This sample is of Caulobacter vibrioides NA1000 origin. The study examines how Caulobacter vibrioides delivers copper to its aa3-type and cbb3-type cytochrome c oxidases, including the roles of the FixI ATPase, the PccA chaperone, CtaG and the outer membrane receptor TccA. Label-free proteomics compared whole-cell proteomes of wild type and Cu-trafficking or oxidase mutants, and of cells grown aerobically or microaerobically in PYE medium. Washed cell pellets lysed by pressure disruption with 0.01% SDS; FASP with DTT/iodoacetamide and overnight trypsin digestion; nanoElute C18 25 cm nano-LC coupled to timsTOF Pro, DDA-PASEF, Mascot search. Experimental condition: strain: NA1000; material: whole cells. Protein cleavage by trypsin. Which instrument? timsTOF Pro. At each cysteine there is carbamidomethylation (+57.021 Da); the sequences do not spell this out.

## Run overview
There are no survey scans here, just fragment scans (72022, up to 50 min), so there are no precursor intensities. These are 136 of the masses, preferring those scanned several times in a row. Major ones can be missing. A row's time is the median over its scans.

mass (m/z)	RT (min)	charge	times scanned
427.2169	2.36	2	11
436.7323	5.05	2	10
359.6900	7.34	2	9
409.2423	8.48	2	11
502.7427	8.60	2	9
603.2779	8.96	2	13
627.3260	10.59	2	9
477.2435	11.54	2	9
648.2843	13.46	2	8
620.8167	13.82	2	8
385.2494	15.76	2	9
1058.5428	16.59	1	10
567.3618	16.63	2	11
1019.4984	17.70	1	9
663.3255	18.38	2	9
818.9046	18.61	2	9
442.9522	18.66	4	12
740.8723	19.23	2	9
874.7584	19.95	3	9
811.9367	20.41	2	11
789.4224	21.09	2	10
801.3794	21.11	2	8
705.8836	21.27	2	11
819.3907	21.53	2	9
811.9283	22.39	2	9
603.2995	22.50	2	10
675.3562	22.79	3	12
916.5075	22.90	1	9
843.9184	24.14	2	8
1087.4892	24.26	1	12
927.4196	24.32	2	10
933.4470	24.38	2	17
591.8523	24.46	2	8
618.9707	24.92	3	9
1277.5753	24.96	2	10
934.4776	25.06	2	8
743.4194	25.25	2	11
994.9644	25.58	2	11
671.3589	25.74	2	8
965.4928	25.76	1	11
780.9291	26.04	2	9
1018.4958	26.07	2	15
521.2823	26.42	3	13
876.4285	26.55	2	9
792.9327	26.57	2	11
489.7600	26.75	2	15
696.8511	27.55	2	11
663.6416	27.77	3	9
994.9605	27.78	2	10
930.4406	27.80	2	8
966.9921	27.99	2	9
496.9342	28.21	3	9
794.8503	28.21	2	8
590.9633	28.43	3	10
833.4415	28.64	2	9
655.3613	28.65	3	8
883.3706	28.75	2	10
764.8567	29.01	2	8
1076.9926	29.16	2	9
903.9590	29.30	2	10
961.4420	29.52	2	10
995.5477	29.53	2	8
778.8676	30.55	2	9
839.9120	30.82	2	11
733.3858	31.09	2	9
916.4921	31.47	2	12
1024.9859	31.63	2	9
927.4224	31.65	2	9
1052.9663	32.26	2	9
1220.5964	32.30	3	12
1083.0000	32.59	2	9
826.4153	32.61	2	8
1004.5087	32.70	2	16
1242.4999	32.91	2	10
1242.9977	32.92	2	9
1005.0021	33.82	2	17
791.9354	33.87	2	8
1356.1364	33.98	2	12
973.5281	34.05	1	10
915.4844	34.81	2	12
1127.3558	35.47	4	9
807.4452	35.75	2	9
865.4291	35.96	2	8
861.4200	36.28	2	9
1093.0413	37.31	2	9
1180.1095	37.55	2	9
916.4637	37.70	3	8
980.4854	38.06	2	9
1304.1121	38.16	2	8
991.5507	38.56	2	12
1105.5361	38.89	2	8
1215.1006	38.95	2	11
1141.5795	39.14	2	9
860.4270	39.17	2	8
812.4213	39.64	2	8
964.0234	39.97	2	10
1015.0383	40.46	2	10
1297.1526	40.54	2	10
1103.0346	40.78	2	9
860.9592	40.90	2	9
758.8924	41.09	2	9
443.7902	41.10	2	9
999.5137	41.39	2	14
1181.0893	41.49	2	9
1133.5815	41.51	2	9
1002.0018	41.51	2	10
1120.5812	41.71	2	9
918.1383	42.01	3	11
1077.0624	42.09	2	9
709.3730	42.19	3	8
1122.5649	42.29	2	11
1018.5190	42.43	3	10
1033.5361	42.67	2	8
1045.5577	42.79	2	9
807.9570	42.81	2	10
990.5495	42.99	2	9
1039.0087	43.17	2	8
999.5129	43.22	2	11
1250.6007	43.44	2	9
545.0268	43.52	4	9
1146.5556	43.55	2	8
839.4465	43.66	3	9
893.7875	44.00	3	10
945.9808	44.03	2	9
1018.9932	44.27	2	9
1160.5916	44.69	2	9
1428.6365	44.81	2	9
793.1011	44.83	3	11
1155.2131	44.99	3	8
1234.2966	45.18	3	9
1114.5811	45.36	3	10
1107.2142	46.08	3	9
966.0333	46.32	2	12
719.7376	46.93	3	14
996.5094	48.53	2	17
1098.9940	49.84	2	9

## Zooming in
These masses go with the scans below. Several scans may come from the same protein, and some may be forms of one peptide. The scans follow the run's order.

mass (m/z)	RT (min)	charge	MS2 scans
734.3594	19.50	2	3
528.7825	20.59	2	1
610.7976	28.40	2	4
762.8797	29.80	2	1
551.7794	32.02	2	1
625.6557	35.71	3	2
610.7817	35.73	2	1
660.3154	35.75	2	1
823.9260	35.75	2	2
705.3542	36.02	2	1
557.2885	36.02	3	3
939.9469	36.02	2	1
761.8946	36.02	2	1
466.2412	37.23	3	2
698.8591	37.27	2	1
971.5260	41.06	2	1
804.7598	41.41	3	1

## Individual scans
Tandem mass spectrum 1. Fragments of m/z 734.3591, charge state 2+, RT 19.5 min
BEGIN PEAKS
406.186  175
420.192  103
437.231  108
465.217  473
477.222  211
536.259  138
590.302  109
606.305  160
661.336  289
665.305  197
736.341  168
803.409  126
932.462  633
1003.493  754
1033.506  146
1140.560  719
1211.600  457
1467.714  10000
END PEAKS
Shortlist:
  AGQAHAEAAALAACR | 0.99
From: Riboflavin biosynthesis protein RibD (CCNA_00929, A0A0H3C5Y7)
What each peak is:
BEGIN PEAKS
406.186  175 y3
420.192  103 ?
437.231  108 ?
465.217  473 b5
477.222  211 y4
536.259  138 b6
590.302  109 y5
606.305  160 y12^2
661.336  289 y6
665.305  197 b7
736.341  168 b8
803.409  126 y8
932.462  633 y9
1003.493  754 y10
1033.506  146 ?
1140.560  719 y11
1211.600  457 y12
1467.714  10000 precursor
END PEAKS

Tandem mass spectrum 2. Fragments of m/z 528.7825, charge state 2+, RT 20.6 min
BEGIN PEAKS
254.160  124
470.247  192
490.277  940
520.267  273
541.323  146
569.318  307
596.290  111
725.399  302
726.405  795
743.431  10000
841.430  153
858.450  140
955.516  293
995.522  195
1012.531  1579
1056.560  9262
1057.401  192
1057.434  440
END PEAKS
Shortlist:
  TPDPRPFAR | 0.99
From: Riboflavin biosynthesis protein RibD (CCNA_00929, A0A0H3C5Y7)
What each peak is:
BEGIN PEAKS
254.160  124 internal PR
470.247  192 ?
490.277  940 y4
520.267  273 precursor-NH3^2
541.323  146 ?
569.318  307 internal PRPFA
596.290  111 ?
725.399  302 ?
726.405  795 y6-NH3
743.431  10000 y6
841.430  153 y7-NH3
858.450  140 y7
955.516  293 y8
995.522  195 ?
1012.531  1579 ?
1056.560  9262 precursor
1057.401  192 ?
1057.434  440 ?
END PEAKS

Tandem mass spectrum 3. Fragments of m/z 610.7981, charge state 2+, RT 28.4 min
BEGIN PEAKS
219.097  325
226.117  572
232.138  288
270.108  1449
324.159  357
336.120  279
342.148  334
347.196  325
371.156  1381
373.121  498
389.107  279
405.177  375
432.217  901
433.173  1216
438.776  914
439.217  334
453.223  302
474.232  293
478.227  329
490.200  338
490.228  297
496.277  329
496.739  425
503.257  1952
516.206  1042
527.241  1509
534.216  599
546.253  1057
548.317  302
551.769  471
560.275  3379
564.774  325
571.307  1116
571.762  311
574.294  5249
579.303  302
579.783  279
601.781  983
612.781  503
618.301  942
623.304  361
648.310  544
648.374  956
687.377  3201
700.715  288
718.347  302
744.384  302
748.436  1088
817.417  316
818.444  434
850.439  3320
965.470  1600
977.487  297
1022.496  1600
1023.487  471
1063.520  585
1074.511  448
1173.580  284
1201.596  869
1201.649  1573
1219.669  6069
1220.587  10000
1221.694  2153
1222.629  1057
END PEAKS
Shortlist:
  TPGDYIAAAEGR | 0.99
From: Riboflavin biosynthesis protein RibD (CCNA_00929, A0A0H3C5Y7)
What each peak is:
BEGIN PEAKS
219.097  325 ?
226.117  572 ?
232.138  288 y2
270.108  1449 internal PGD
324.159  357 ?
336.120  279 internal GDY
342.148  334 ?
347.196  325 ?
371.156  1381 b4
373.121  498 ?
389.107  279 ?
405.177  375 ?
432.217  901 y4
433.173  1216 internal PGDY
438.776  914 ?
439.217  334 ?
453.223  302 ?
474.232  293 y9-H2O^2
478.227  329 ?
490.200  338 ?
490.228  297 ?
496.277  329 ?
496.739  425 ?
503.257  1952 y5
516.206  1042 b5-H2O
527.241  1509 ?
534.216  599 b5
546.253  1057 internal PGDYI
548.317  302 ?
551.769  471 y11-NH3^2
560.275  3379 y11^2
564.774  325 ?
571.307  1116 ?
571.762  311 ?
574.294  5249 y6
579.303  302 ?
579.783  279 ?
601.781  983 ?
612.781  503 ?
618.301  942 ?
623.304  361 ?
648.310  544 ?
648.374  956 ?
687.377  3201 y7
700.715  288 ?
718.347  302 b7
744.384  302 ?
748.436  1088 ?
817.417  316 ?
818.444  434 ?
850.439  3320 y8
965.470  1600 y9
977.487  297 ?
1022.496  1600 y10
1023.487  471 ?
1063.520  585 ?
1074.511  448 ?
1173.580  284 ?
1201.596  869 ?
1201.649  1573 ?
1219.669  6069 ?
1220.587  10000 precursor
1221.694  2153 ?
1222.629  1057 ?
END PEAKS

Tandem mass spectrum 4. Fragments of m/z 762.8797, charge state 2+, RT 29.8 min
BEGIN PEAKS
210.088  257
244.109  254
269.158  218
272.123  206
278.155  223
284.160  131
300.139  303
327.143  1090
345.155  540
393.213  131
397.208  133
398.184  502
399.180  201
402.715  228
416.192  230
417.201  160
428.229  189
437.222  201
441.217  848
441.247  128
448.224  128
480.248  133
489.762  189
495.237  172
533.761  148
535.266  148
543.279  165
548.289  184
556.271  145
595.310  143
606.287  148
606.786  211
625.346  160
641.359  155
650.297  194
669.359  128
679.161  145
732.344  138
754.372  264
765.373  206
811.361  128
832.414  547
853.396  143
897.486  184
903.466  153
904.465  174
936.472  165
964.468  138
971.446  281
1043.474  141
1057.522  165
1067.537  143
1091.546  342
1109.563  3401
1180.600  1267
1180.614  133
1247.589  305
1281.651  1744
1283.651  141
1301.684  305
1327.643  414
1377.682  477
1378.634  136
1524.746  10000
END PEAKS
Shortlist:
  GWTAPDKNTLYMK | 0.99
From: Uncharacterized protein (CCNA_00263, A0A0H3C6D7)
What each peak is:
BEGIN PEAKS
210.088  257 ?
244.109  254 b2
269.158  218 ?
272.123  206 ?
278.155  223 y2
284.160  131 ?
300.139  303 ?
327.143  1090 b3-H2O
345.155  540 b3
393.213  131 ?
397.208  133 ?
398.184  502 b4-H2O
399.180  201 ?
402.715  228 ?
416.192  230 b4
417.201  160 ?
428.229  189 ?
437.222  201 ?
441.217  848 y3
441.247  128 ?
448.224  128 ?
480.248  133 ?
489.762  189 ?
495.237  172 b5-H2O
533.761  148 b10-H2O^2
535.266  148 ?
543.279  165 ?
548.289  184 ?
556.271  145 internal PDKNT
595.310  143 ?
606.287  148 ?
606.786  211 ?
625.346  160 ?
641.359  155 ?
650.297  194 ?
669.359  128 internal PDKNTL
679.161  145 ?
732.344  138 ?
754.372  264 precursor-NH3^2
765.373  206 ?
811.361  128 ?
832.414  547 ?
853.396  143 b8-NH3
897.486  184 y7
903.466  153 ?
904.465  174 ?
936.472  165 ?
964.468  138 ?
971.446  281 b9
1043.474  141 ?
1057.522  165 ?
1067.537  143 ?
1091.546  342 y9-H2O
1109.563  3401 y9
1180.600  1267 y10
1180.614  133 ?
1247.589  305 b11
1281.651  1744 y11
1283.651  141 ?
1301.684  305 ?
1327.643  414 ?
1377.682  477 ?
1378.634  136 b12
1524.746  10000 precursor
END PEAKS

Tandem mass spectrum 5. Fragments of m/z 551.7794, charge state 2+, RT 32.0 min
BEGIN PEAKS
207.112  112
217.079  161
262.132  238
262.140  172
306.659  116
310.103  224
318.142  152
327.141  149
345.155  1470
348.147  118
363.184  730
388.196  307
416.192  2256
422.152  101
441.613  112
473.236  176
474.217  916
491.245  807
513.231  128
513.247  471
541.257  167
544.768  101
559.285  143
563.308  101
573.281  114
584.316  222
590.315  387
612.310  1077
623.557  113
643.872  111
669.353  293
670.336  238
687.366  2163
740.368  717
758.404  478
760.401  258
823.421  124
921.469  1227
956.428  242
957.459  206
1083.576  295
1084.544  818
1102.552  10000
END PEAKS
Against scan 4, this peptide measures about 422.20 Da lighter. Shared peaks include scan 4's b3 and b4. Shifted by that mass: that scan's y9 to 687.366 (y6 here), y10 to 758.404 (y7 here).
Shortlist:
  GWTAPDKNTL | 0.65
From: Uncharacterized protein (CCNA_00263, A0A0H3C6D7), if the peptide is right
What each peak is:
BEGIN PEAKS
207.112  112 ?
217.079  161 ?
262.132  238 ?
262.140  172 ?
306.659  116 ?
310.103  224 ?
318.142  152 ?
327.141  149 b3-H2O
345.155  1470 b3
348.147  118 ?
363.184  730 ?
388.196  307 a4
416.192  2256 b4
422.152  101 ?
441.613  112 ?
473.236  176 ?
474.217  916 ?
491.245  807 ?
513.231  128 ?
513.247  471 b5
541.257  167 ?
544.768  101 ?
559.285  143 ?
563.308  101 ?
573.281  114 y5-NH3
584.316  222 ?
590.315  387 y5
612.310  1077 ?
623.557  113 ?
643.872  111 ?
669.353  293 y6-H2O
670.336  238 y6-NH3
687.366  2163 y6
740.368  717 ?
758.404  478 y7
760.401  258 ?
823.421  124 ?
921.469  1227 ?
956.428  242 ?
957.459  206 ?
1083.576  295 ?
1084.544  818 ?
1102.552  10000 precursor
END PEAKS

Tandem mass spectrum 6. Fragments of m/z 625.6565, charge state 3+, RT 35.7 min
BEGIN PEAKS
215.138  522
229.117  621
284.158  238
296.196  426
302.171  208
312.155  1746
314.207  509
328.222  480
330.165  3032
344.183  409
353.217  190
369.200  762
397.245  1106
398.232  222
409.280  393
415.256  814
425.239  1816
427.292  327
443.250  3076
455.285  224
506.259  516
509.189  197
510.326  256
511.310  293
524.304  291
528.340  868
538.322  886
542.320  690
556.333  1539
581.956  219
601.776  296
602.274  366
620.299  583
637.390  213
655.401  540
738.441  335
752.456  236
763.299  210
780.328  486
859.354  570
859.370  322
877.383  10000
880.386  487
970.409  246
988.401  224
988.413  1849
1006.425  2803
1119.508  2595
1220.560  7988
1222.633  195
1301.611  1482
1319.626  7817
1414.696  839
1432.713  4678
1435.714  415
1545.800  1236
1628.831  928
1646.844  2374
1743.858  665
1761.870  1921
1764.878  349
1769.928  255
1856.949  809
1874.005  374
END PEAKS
Shortlist:
  IDTLLVTLEPCNHHGR | 0.99
From: Riboflavin biosynthesis protein RibD (CCNA_00929, A0A0H3C5Y7)
What each peak is:
BEGIN PEAKS
215.138  522 internal TL
229.117  621 b2
284.158  238 ?
296.196  426 internal LVT-H2O
302.171  208 a3
312.155  1746 b3-H2O
314.207  509 internal LVT
328.222  480 internal TLL
330.165  3032 b3
344.183  409 internal TLE
353.217  190 ?
369.200  762 y3
397.245  1106 ?
398.232  222 ?
409.280  393 ?
415.256  814 a4
425.239  1816 b4-H2O
427.292  327 internal TLLV
443.250  3076 b4
455.285  224 ?
506.259  516 y4
509.189  197 internal PCNH
510.326  256 ?
511.310  293 ?
524.304  291 ?
528.340  868 a5
538.322  886 b5-H2O
542.320  690 ?
556.333  1539 b5
581.956  219 ?
601.776  296 y10-H2O^2
602.274  366 y10-NH3^2
620.299  583 y5
637.390  213 b6-H2O
655.401  540 b6
738.441  335 b7-H2O
752.456  236 ?
763.299  210 y6-NH3
780.328  486 y6
859.354  570 ?
859.370  322 ?
877.383  10000 y7
880.386  487 ?
970.409  246 ?
988.401  224 ?
988.413  1849 y8-H2O
1006.425  2803 y8
1119.508  2595 y9
1220.560  7988 y10
1222.633  195 ?
1301.611  1482 y11-H2O
1319.626  7817 y11
1414.696  839 y12-H2O
1432.713  4678 y12
1435.714  415 ?
1545.800  1236 y13
1628.831  928 y14-H2O
1646.844  2374 y14
1743.858  665 y15-H2O
1761.870  1921 y15
1764.878  349 ?
1769.928  255 ?
1856.949  809 ?
1874.005  374 ?
END PEAKS

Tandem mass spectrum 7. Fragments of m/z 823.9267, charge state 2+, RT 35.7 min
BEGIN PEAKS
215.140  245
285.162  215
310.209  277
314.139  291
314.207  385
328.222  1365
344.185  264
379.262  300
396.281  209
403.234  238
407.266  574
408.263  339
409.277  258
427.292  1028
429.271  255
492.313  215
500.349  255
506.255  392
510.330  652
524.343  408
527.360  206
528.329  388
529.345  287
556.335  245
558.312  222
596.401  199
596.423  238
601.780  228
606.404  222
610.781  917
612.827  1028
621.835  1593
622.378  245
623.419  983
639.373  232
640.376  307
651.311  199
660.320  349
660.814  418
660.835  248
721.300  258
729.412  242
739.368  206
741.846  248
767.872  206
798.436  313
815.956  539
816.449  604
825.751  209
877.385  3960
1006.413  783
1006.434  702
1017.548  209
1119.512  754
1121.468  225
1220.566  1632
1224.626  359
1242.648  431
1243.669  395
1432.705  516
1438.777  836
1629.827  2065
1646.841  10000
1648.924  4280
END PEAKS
Compared with scan 6, this peptide measures about 228.11 Da lighter. The peaks in common include scan 6's y4, y7, y8, y9, y10 and y12. Shifted by that mass: that scan's b4 to 215.140 (b2 here), b5 to 328.222 (b3 here), b6 to 427.292 (b4 here).
Shortlist:
  TLLVTLEPCNHHGR | 0.99
From: Riboflavin biosynthesis protein RibD (CCNA_00929, A0A0H3C5Y7)
What each peak is:
BEGIN PEAKS
215.140  245 b2
285.162  215 ?
310.209  277 b3-H2O
314.139  291 ?
314.207  385 internal LVT
328.222  1365 b3
344.185  264 ?
379.262  300 ?
396.281  209 ?
403.234  238 ?
407.266  574 ?
408.263  339 ?
409.277  258 b4-H2O
427.292  1028 b4
429.271  255 ?
492.313  215 ?
500.349  255 ?
506.255  392 y4
510.330  652 b5-H2O
524.343  408 ?
527.360  206 ?
528.329  388 b5
529.345  287 ?
556.335  245 ?
558.312  222 ?
596.401  199 ?
596.423  238 ?
601.780  228 y10-H2O^2
606.404  222 ?
610.781  917 y10^2
612.827  1028 ?
621.835  1593 ?
622.378  245 ?
623.419  983 b6-H2O
639.373  232 ?
640.376  307 ?
651.311  199 y11-H2O^2
660.320  349 y11^2
660.814  418 ?
660.835  248 ?
721.300  258 ?
729.412  242 ?
739.368  206 ?
741.846  248 ?
767.872  206 ?
798.436  313 ?
815.956  539 ?
816.449  604 ?
825.751  209 ?
877.385  3960 y7
1006.413  783 ?
1006.434  702 y8
1017.548  209 ?
1119.512  754 y9
1121.468  225 ?
1220.566  1632 y10
1224.626  359 ?
1242.648  431 ?
1243.669  395 ?
1432.705  516 y12
1438.777  836 ?
1629.827  2065 ?
1646.841  10000 precursor
1648.924  4280 ?
END PEAKS

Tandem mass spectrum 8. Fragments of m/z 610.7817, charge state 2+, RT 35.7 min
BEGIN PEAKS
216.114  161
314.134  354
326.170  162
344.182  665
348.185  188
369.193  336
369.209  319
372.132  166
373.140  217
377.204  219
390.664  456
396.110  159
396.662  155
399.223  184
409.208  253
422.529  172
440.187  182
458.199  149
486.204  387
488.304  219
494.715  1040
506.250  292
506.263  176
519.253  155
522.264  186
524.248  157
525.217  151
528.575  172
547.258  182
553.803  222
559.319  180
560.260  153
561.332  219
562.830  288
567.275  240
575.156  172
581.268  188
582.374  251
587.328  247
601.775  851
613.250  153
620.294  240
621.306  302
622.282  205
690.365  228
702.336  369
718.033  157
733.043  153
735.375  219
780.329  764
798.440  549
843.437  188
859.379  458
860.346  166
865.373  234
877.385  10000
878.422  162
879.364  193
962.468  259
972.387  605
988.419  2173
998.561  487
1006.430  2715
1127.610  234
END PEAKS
Against scan 7, the neutral mass is about 426.29 Da lighter. The peaks in common include that scan's y4, y7 and y8.
Shortlist:
  TLEPCNHHGR | 0.99
From: Riboflavin biosynthesis protein RibD (CCNA_00929, A0A0H3C5Y7)
What each peak is:
BEGIN PEAKS
216.114  161 ?
314.134  354 ?
326.170  162 b3-H2O
344.182  665 b3
348.185  188 ?
369.193  336 y3
369.209  319 ?
372.132  166 internal PCN
373.140  217 ?
377.204  219 ?
390.664  456 y6^2
396.110  159 ?
396.662  155 ?
399.223  184 ?
409.208  253 ?
422.529  172 ?
440.187  182 ?
458.199  149 ?
486.204  387 b8-H2O^2
488.304  219 ?
494.715  1040 y8-H2O^2
506.250  292 ?
506.263  176 y4
519.253  155 ?
522.264  186 ?
524.248  157 ?
525.217  151 ?
528.575  172 ?
547.258  182 ?
553.803  222 ?
559.319  180 ?
560.260  153 y9^2
561.332  219 ?
562.830  288 ?
567.275  240 ?
575.156  172 ?
581.268  188 ?
582.374  251 ?
587.328  247 ?
601.775  851 precursor-H2O^2
613.250  153 ?
620.294  240 y5
621.306  302 ?
622.282  205 ?
690.365  228 ?
702.336  369 ?
718.033  157 ?
733.043  153 ?
735.375  219 ?
780.329  764 y6
798.440  549 ?
843.437  188 ?
859.379  458 ?
860.346  166 y7-NH3
865.373  234 ?
877.385  10000 y7
878.422  162 ?
879.364  193 ?
962.468  259 ?
972.387  605 b8-NH3
988.419  2173 y8-H2O
998.561  487 ?
1006.430  2715 y8
1127.610  234 ?
END PEAKS

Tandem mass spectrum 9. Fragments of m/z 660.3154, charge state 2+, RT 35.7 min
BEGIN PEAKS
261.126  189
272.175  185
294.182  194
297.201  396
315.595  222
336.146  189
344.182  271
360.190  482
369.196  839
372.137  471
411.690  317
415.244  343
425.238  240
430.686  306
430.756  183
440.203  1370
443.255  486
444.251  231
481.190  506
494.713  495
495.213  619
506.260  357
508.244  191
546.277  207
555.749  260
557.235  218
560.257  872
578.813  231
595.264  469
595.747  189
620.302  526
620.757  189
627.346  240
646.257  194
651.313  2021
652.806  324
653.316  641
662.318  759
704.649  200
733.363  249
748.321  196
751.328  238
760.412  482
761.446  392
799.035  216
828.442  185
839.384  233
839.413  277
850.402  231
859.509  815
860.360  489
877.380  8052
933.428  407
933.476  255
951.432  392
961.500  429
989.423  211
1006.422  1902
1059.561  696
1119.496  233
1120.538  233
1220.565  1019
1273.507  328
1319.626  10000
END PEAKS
Relative to scan 8, the neutral mass is about 99.07 Da heavier. The peaks in common include that scan's y3, y4, y5, y7, y8 and y9^2. Moved by the same mass: that scan's b3 to 443.255 (b4 here).
Shortlist:
  VTLEPCNHHGR | 0.99
From: Riboflavin biosynthesis protein RibD (CCNA_00929, A0A0H3C5Y7)
What each peak is:
BEGIN PEAKS
261.126  189 ?
272.175  185 ?
294.182  194 ?
297.201  396 ?
315.595  222 ?
336.146  189 ?
344.182  271 internal TLE
360.190  482 ?
369.196  839 y3
372.137  471 ?
411.690  317 ?
415.244  343 ?
425.238  240 b4-H2O
430.686  306 y7-NH3^2
430.756  183 ?
440.203  1370 ?
443.255  486 b4
444.251  231 ?
481.190  506 ?
494.713  495 y8-H2O^2
495.213  619 y8-NH3^2
506.260  357 y4
508.244  191 ?
546.277  207 ?
555.749  260 ?
557.235  218 ?
560.257  872 y9^2
578.813  231 ?
595.264  469 ?
595.747  189 ?
620.302  526 y5
620.757  189 ?
627.346  240 ?
646.257  194 ?
651.313  2021 precursor-H2O^2
652.806  324 ?
653.316  641 ?
662.318  759 ?
704.649  200 ?
733.363  249 ?
748.321  196 ?
751.328  238 ?
760.412  482 ?
761.446  392 ?
799.035  216 ?
828.442  185 ?
839.384  233 ?
839.413  277 ?
850.402  231 ?
859.509  815 ?
860.360  489 y7-NH3
877.380  8052 y7
933.428  407 b8-H2O
933.476  255 ?
951.432  392 b8
961.500  429 ?
989.423  211 ?
1006.422  1902 y8
1059.561  696 ?
1119.496  233 y9
1120.538  233 ?
1220.565  1019 y10
1273.507  328 ?
1319.626  10000 precursor
END PEAKS

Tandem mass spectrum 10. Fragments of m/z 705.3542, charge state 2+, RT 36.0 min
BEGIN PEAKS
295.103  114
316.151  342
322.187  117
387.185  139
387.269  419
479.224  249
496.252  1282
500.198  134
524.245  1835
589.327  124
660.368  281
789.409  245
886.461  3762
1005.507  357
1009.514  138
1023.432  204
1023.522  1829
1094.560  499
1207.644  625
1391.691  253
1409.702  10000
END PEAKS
Shortlist:
  SDLAHPEASDLVR | 0.99
From: Riboflavin biosynthesis protein RibD (CCNA_00929, A0A0H3C5Y7)
What each peak is:
BEGIN PEAKS
295.103  114 ?
316.151  342 b3
322.187  117 internal LAH
387.185  139 b4
387.269  419 y3
479.224  249 ?
496.252  1282 a5
500.198  134 internal PEASD
524.245  1835 b5
589.327  124 y5
660.368  281 y6
789.409  245 y7
886.461  3762 y8
1005.507  357 y9-H2O
1009.514  138 ?
1023.432  204 b10
1023.522  1829 y9
1094.560  499 y10
1207.644  625 y11
1391.691  253 ?
1409.702  10000 precursor
END PEAKS

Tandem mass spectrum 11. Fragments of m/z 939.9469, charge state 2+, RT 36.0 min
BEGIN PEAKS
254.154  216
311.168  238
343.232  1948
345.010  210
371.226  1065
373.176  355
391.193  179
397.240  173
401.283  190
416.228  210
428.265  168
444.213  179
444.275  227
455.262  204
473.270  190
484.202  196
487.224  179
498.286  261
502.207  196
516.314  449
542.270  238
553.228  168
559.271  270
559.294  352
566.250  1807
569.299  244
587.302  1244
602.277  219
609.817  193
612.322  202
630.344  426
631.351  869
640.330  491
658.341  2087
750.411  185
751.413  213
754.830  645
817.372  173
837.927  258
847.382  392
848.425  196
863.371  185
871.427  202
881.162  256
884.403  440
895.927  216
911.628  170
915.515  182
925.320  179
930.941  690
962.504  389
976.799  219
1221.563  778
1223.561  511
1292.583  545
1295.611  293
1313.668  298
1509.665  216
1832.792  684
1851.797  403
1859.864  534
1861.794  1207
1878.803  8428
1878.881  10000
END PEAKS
Shortlist: none found

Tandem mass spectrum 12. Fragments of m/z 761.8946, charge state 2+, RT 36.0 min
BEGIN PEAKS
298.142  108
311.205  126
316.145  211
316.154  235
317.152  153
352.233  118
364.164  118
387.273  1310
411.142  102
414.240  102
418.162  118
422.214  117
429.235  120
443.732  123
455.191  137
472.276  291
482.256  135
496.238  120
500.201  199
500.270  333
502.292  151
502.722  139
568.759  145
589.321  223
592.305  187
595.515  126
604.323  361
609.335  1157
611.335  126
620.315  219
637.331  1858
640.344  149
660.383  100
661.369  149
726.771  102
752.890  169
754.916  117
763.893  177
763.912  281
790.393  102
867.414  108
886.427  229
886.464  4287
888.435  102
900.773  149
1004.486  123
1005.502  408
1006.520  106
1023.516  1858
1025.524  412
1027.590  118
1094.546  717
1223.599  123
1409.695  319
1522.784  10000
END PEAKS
Compared with scan 10, the neutral mass is about 113.08 Da heavier. The peaks in common include that scan's y3, y5, y8, y9 and y10. Moved by the same mass: that scan's b3 to 429.235 (b4 here), b4 to 500.270 (b5 here), b5 to 637.331 (b6 here).
Shortlist:
  LSDLAHPEASDLVR | 0.99
From: Riboflavin biosynthesis protein RibD (CCNA_00929, A0A0H3C5Y7)
What each peak is:
BEGIN PEAKS
298.142  108 b3-H2O
311.205  126 ?
316.145  211 ?
316.154  235 b3
317.152  153 ?
352.233  118 ?
364.164  118 ?
387.273  1310 y3
411.142  102 ?
414.240  102 ?
418.162  118 ?
422.214  117 ?
429.235  120 b4
443.732  123 y8^2
455.191  137 ?
472.276  291 a5
482.256  135 b5-H2O
496.238  120 ?
500.201  199 ?
500.270  333 b5
502.292  151 y4
502.722  139 ?
568.759  145 b11^2
589.321  223 y5
592.305  187 ?
595.515  126 ?
604.323  361 y11^2
609.335  1157 a6
611.335  126 ?
620.315  219 ?
637.331  1858 b6
640.344  149 ?
660.383  100 ?
661.369  149 ?
726.771  102 ?
752.890  169 precursor-H2O^2
754.916  117 ?
763.893  177 ?
763.912  281 ?
790.393  102 ?
867.414  108 ?
886.427  229 ?
886.464  4287 y8
888.435  102 ?
900.773  149 ?
1004.486  123 ?
1005.502  408 y9-H2O
1006.520  106 ?
1023.516  1858 y9
1025.524  412 ?
1027.590  118 ?
1094.546  717 y10
1223.599  123 ?
1409.695  319 y13
1522.784  10000 precursor
END PEAKS

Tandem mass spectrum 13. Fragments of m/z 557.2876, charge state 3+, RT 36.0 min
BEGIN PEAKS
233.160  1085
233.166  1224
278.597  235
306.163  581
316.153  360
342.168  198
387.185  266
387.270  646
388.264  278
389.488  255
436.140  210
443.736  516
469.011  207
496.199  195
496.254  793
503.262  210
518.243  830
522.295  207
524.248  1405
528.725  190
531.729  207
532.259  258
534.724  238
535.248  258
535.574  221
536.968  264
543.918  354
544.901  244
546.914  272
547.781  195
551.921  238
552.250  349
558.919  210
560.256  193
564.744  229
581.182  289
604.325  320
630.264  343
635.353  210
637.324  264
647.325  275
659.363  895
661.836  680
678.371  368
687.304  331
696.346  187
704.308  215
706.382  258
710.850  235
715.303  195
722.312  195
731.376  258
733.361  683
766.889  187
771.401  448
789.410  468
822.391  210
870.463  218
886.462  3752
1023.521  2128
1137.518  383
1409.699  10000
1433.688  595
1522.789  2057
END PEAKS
Relative to scan 12, the neutral mass is about 147.07 Da heavier. Recurring here: that scan's y3, y8, y8^2, y9, y11^2 and y13.
Shortlist:
  FLSDLAHPEASDLVR | 0.99
From: Riboflavin biosynthesis protein RibD (CCNA_00929, A0A0H3C5Y7)
What each peak is:
BEGIN PEAKS
233.160  1085 ?
233.166  1224 a2
278.597  235 ?
306.163  581 ?
316.153  360 ?
342.168  198 ?
387.185  266 internal SDLA
387.270  646 y3
388.264  278 ?
389.488  255 ?
436.140  210 ?
443.736  516 y8^2
469.011  207 ?
496.199  195 ?
496.254  793 ?
503.262  210 y9-H2O^2
518.243  830 ?
522.295  207 ?
524.248  1405 ?
528.725  190 ?
531.729  207 ?
532.259  258 b10-H2O^2
534.724  238 ?
535.248  258 ?
535.574  221 ?
536.968  264 ?
543.918  354 ?
544.901  244 ?
546.914  272 ?
547.781  195 y10^2
551.921  238 ?
552.250  349 ?
558.919  210 ?
560.256  193 ?
564.744  229 ?
581.182  289 ?
604.325  320 y11^2
630.264  343 ?
635.353  210 ?
637.324  264 ?
647.325  275 ?
659.363  895 ?
661.836  680 y12^2
678.371  368 ?
687.304  331 ?
696.346  187 y13-H2O^2
704.308  215 ?
706.382  258 ?
710.850  235 ?
715.303  195 ?
722.312  195 ?
731.376  258 ?
733.361  683 ?
766.889  187 ?
771.401  448 y7-H2O
789.410  468 y7
822.391  210 ?
870.463  218 ?
886.462  3752 y8
1023.521  2128 y9
1137.518  383 ?
1409.699  10000 y13
1433.688  595 ?
1522.789  2057 y14
END PEAKS

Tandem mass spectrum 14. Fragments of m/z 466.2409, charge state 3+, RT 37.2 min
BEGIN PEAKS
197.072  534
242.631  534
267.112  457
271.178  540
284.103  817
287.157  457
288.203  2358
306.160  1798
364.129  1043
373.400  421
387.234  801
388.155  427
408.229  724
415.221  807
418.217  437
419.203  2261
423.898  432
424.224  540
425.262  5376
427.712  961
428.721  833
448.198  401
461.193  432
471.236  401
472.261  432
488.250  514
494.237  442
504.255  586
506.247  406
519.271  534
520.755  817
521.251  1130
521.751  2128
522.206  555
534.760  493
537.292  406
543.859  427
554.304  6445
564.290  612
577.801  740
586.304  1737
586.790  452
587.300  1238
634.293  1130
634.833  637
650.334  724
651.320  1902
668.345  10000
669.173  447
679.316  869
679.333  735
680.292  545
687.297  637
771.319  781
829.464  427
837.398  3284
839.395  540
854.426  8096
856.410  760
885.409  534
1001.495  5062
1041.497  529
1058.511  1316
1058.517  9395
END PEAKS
Shortlist:
  AGPLGFWNEHLR | 0.99
From: Uncharacterized protein (CCNA_03883, A0A0H3IFM9)
What each peak is:
BEGIN PEAKS
197.072  534 ?
242.631  534 ?
267.112  457 ?
271.178  540 y2-NH3
284.103  817 ?
287.157  457 ?
288.203  2358 y2
306.160  1798 ?
364.129  1043 ?
373.400  421 ?
387.234  801 ?
388.155  427 ?
408.229  724 ?
415.221  807 ?
418.217  437 ?
419.203  2261 y6-NH3^2
423.898  432 ?
424.224  540 ?
425.262  5376 y3
427.712  961 ?
428.721  833 ?
448.198  401 internal FWN
461.193  432 ?
471.236  401 ?
472.261  432 ?
488.250  514 ?
494.237  442 internal NEHL
504.255  586 ?
506.247  406 ?
519.271  534 ?
520.755  817 y8-H2O^2
521.251  1130 y8-NH3^2
521.751  2128 ?
522.206  555 ?
534.760  493 ?
537.292  406 ?
543.859  427 ?
554.304  6445 y4
564.290  612 ?
577.801  740 ?
586.304  1737 y9^2
586.790  452 ?
587.300  1238 ?
634.293  1130 ?
634.833  637 y10^2
650.334  724 y5-H2O
651.320  1902 y5-NH3
668.345  10000 y5
669.173  447 ?
679.316  869 ?
679.333  735 ?
680.292  545 ?
687.297  637 ?
771.319  781 ?
829.464  427 ?
837.398  3284 y6-NH3
839.395  540 ?
854.426  8096 y6
856.410  760 ?
885.409  534 ?
1001.495  5062 y7
1041.497  529 y8-NH3
1058.511  1316 ?
1058.517  9395 y8
END PEAKS

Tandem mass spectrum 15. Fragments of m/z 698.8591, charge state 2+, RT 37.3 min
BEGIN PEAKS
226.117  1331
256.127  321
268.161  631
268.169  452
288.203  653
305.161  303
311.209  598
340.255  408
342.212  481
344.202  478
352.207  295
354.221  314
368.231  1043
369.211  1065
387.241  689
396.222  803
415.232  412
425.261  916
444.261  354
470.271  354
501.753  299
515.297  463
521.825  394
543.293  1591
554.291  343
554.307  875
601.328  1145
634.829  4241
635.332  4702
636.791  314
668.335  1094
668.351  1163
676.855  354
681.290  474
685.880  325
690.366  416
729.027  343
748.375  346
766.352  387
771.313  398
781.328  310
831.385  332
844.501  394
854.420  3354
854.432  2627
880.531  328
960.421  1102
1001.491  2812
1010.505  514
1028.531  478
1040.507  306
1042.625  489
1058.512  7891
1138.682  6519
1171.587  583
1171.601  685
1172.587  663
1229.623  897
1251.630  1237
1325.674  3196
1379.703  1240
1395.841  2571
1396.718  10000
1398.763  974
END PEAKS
The same neutral mass as scan 14, in a different charge state and at about the same time. Recurring here: that scan's y2, y3, y4, y5, y6, y7, y8 and y10^2.
Shortlist:
  AGPLGFWNEHLR | 0.99
From: Uncharacterized protein (CCNA_03883, A0A0H3IFM9)
What each peak is:
BEGIN PEAKS
226.117  1331 b3
256.127  321 ?
268.161  631 ?
268.169  452 ?
288.203  653 y2
305.161  303 ?
311.209  598 ?
340.255  408 ?
342.212  481 ?
344.202  478 ?
352.207  295 ?
354.221  314 ?
368.231  1043 a5
369.211  1065 ?
387.241  689 ?
396.222  803 b5
415.232  412 internal PLGF
425.261  916 y3
444.261  354 ?
470.271  354 ?
501.753  299 ?
515.297  463 a6
521.825  394 ?
543.293  1591 b6
554.291  343 ?
554.307  875 y4
601.328  1145 ?
634.829  4241 y10^2
635.332  4702 y10^2 iso1
636.791  314 ?
668.335  1094 ?
668.351  1163 y5
676.855  354 ?
681.290  474 ?
685.880  325 ?
690.366  416 ?
729.027  343 ?
748.375  346 ?
766.352  387 ?
771.313  398 ?
781.328  310 ?
831.385  332 ?
844.501  394 ?
854.420  3354 ?
854.432  2627 y6
880.531  328 ?
960.421  1102 ?
1001.491  2812 y7
1010.505  514 ?
1028.531  478 ?
1040.507  306 y8-H2O
1042.625  489 ?
1058.512  7891 y8
1138.682  6519 ?
1171.587  583 ?
1171.601  685 y9
1172.587  663 ?
1229.623  897 ?
1251.630  1237 y10-NH3
1325.674  3196 y11
1379.703  1240 ?
1395.841  2571 ?
1396.718  10000 precursor
1398.763  974 ?
END PEAKS

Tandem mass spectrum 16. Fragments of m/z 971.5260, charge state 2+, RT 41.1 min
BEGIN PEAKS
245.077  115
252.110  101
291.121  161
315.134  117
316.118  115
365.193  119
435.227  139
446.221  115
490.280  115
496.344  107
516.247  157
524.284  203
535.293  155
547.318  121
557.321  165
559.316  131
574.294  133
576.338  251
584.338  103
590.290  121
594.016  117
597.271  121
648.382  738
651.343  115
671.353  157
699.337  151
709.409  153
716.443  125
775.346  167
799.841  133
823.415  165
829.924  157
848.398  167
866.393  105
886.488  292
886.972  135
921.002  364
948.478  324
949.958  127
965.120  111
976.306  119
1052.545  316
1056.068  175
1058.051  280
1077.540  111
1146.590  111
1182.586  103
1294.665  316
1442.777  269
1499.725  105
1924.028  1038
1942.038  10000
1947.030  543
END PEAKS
Shortlist:
  GILNHLIETQDALVSYR | 0.90
From: histidine kinase (ntrY, A0A0H3C8W0)
What each peak is:
BEGIN PEAKS
245.077  115 ?
252.110  101 ?
291.121  161 ?
315.134  117 ?
316.118  115 ?
365.193  119 ?
435.227  139 ?
446.221  115 ?
490.280  115 ?
496.344  107 ?
516.247  157 ?
524.284  203 y4
535.293  155 b5
547.318  121 ?
557.321  165 ?
559.316  131 ?
574.294  133 ?
576.338  251 ?
584.338  103 ?
590.290  121 ?
594.016  117 ?
597.271  121 ?
648.382  738 b6
651.343  115 ?
671.353  157 ?
699.337  151 ?
709.409  153 ?
716.443  125 ?
775.346  167 ?
799.841  133 ?
823.415  165 y7
829.924  157 y14^2
848.398  167 ?
866.393  105 ?
886.488  292 y15^2
886.972  135 ?
921.002  364 ?
948.478  324 ?
949.958  127 ?
965.120  111 ?
976.306  119 ?
1052.545  316 y9
1056.068  175 ?
1058.051  280 ?
1077.540  111 ?
1146.590  111 ?
1182.586  103 ?
1294.665  316 y11
1442.777  269 ?
1499.725  105 ?
1924.028  1038 ?
1942.038  10000 precursor
1947.030  543 ?
END PEAKS

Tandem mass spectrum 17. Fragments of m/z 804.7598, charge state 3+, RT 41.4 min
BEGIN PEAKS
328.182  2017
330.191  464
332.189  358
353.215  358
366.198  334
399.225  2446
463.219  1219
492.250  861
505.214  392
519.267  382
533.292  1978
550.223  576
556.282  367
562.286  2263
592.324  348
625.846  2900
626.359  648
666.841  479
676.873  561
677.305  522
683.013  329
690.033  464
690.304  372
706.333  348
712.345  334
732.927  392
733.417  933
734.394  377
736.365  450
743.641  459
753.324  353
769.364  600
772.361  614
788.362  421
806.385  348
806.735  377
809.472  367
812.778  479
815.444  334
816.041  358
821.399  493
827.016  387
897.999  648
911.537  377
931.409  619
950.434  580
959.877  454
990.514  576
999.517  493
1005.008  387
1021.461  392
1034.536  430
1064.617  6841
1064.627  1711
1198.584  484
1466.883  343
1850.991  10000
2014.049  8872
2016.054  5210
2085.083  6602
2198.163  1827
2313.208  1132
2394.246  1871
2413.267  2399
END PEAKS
Shortlist:
  VDLAYGSNQLTWPGTHLVSVVR | 0.90
From: Uncharacterized protein (CCNA_00263, A0A0H3C6D7)
What each peak is:
BEGIN PEAKS
328.182  2017 b3
330.191  464 ?
332.189  358 ?
353.215  358 ?
366.198  334 ?
399.225  2446 b4
463.219  1219 internal DLAY
492.250  861 ?
505.214  392 ?
519.267  382 ?
533.292  1978 ?
550.223  576 ?
556.282  367 ?
562.286  2263 b5
592.324  348 ?
625.846  2900 y11^2
626.359  648 ?
666.841  479 ?
676.873  561 ?
677.305  522 ?
683.013  329 ?
690.033  464 ?
690.304  372 ?
706.333  348 b7
712.345  334 ?
732.927  392 y13^2
733.417  933 ?
734.394  377 ?
736.365  450 ?
743.641  459 ?
753.324  353 ?
769.364  600 ?
772.361  614 ?
788.362  421 ?
806.385  348 ?
806.735  377 ?
809.472  367 ?
812.778  479 ?
815.444  334 ?
816.041  358 ?
821.399  493 ?
827.016  387 ?
897.999  648 ?
911.537  377 ?
931.409  619 b9-NH3
950.434  580 ?
959.877  454 ?
990.514  576 ?
999.517  493 ?
1005.008  387 ?
1021.461  392 ?
1034.536  430 y19-NH3^2
1064.617  6841 y10
1064.627  1711 ?
1198.584  484 ?
1466.883  343 ?
1850.991  10000 y17
2014.049  8872 y18
2016.054  5210 ?
2085.083  6602 y19
2198.163  1827 y20
2313.208  1132 y21
2394.246  1871 ?
2413.267  2399 ?
END PEAKS

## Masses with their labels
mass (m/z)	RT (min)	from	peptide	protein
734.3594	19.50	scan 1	AGQAHAEAAALAACR	Riboflavin biosynthesis protein RibD (A0A0H3C5Y7)
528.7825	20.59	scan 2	TPDPRPFAR	Riboflavin biosynthesis protein RibD (A0A0H3C5Y7)
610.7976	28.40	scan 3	TPGDYIAAAEGR	Riboflavin biosynthesis protein RibD (A0A0H3C5Y7)
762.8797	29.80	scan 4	GWTAPDKNTLYMK	Uncharacterized protein (A0A0H3C6D7)
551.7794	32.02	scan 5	GWTAPDKNTL (uncertain)	Uncharacterized protein (A0A0H3C6D7), if the peptide is right
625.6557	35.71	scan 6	IDTLLVTLEPCNHHGR	Riboflavin biosynthesis protein RibD (A0A0H3C5Y7)
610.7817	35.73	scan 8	TLEPCNHHGR	Riboflavin biosynthesis protein RibD (A0A0H3C5Y7)
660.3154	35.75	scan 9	VTLEPCNHHGR	Riboflavin biosynthesis protein RibD (A0A0H3C5Y7)
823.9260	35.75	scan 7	TLLVTLEPCNHHGR	Riboflavin biosynthesis protein RibD (A0A0H3C5Y7)
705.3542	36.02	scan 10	SDLAHPEASDLVR	Riboflavin biosynthesis protein RibD (A0A0H3C5Y7)
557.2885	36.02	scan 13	FLSDLAHPEASDLVR	Riboflavin biosynthesis protein RibD (A0A0H3C5Y7)
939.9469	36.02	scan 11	unassigned	-
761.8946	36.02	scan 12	LSDLAHPEASDLVR	Riboflavin biosynthesis protein RibD (A0A0H3C5Y7)
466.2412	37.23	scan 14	AGPLGFWNEHLR	Uncharacterized protein (A0A0H3IFM9)
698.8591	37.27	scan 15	AGPLGFWNEHLR	Uncharacterized protein (A0A0H3IFM9)
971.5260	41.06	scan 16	GILNHLIETQDALVSYR	ntrY
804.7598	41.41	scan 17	VDLAYGSNQLTWPGTHLVSVVR	Uncharacterized protein (A0A0H3C6D7)

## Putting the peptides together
- Scans 1, 2, 3, 6, 7, 8, 9, 10, 12 and 13: 10 peptides of Riboflavin biosynthesis protein RibD (CCNA_00929, A0A0H3C5Y7). These scans cover residues 56-70, 78-93, 137-151, 230-238 and 249-260 of its 331 residues.
- Scans 4 and 17: 2 peptides of Uncharacterized protein (CCNA_00263, A0A0H3C6D7). These scans cover residues 51-63 and 72-93 of its 140 residues. Scan 5 may belong here too.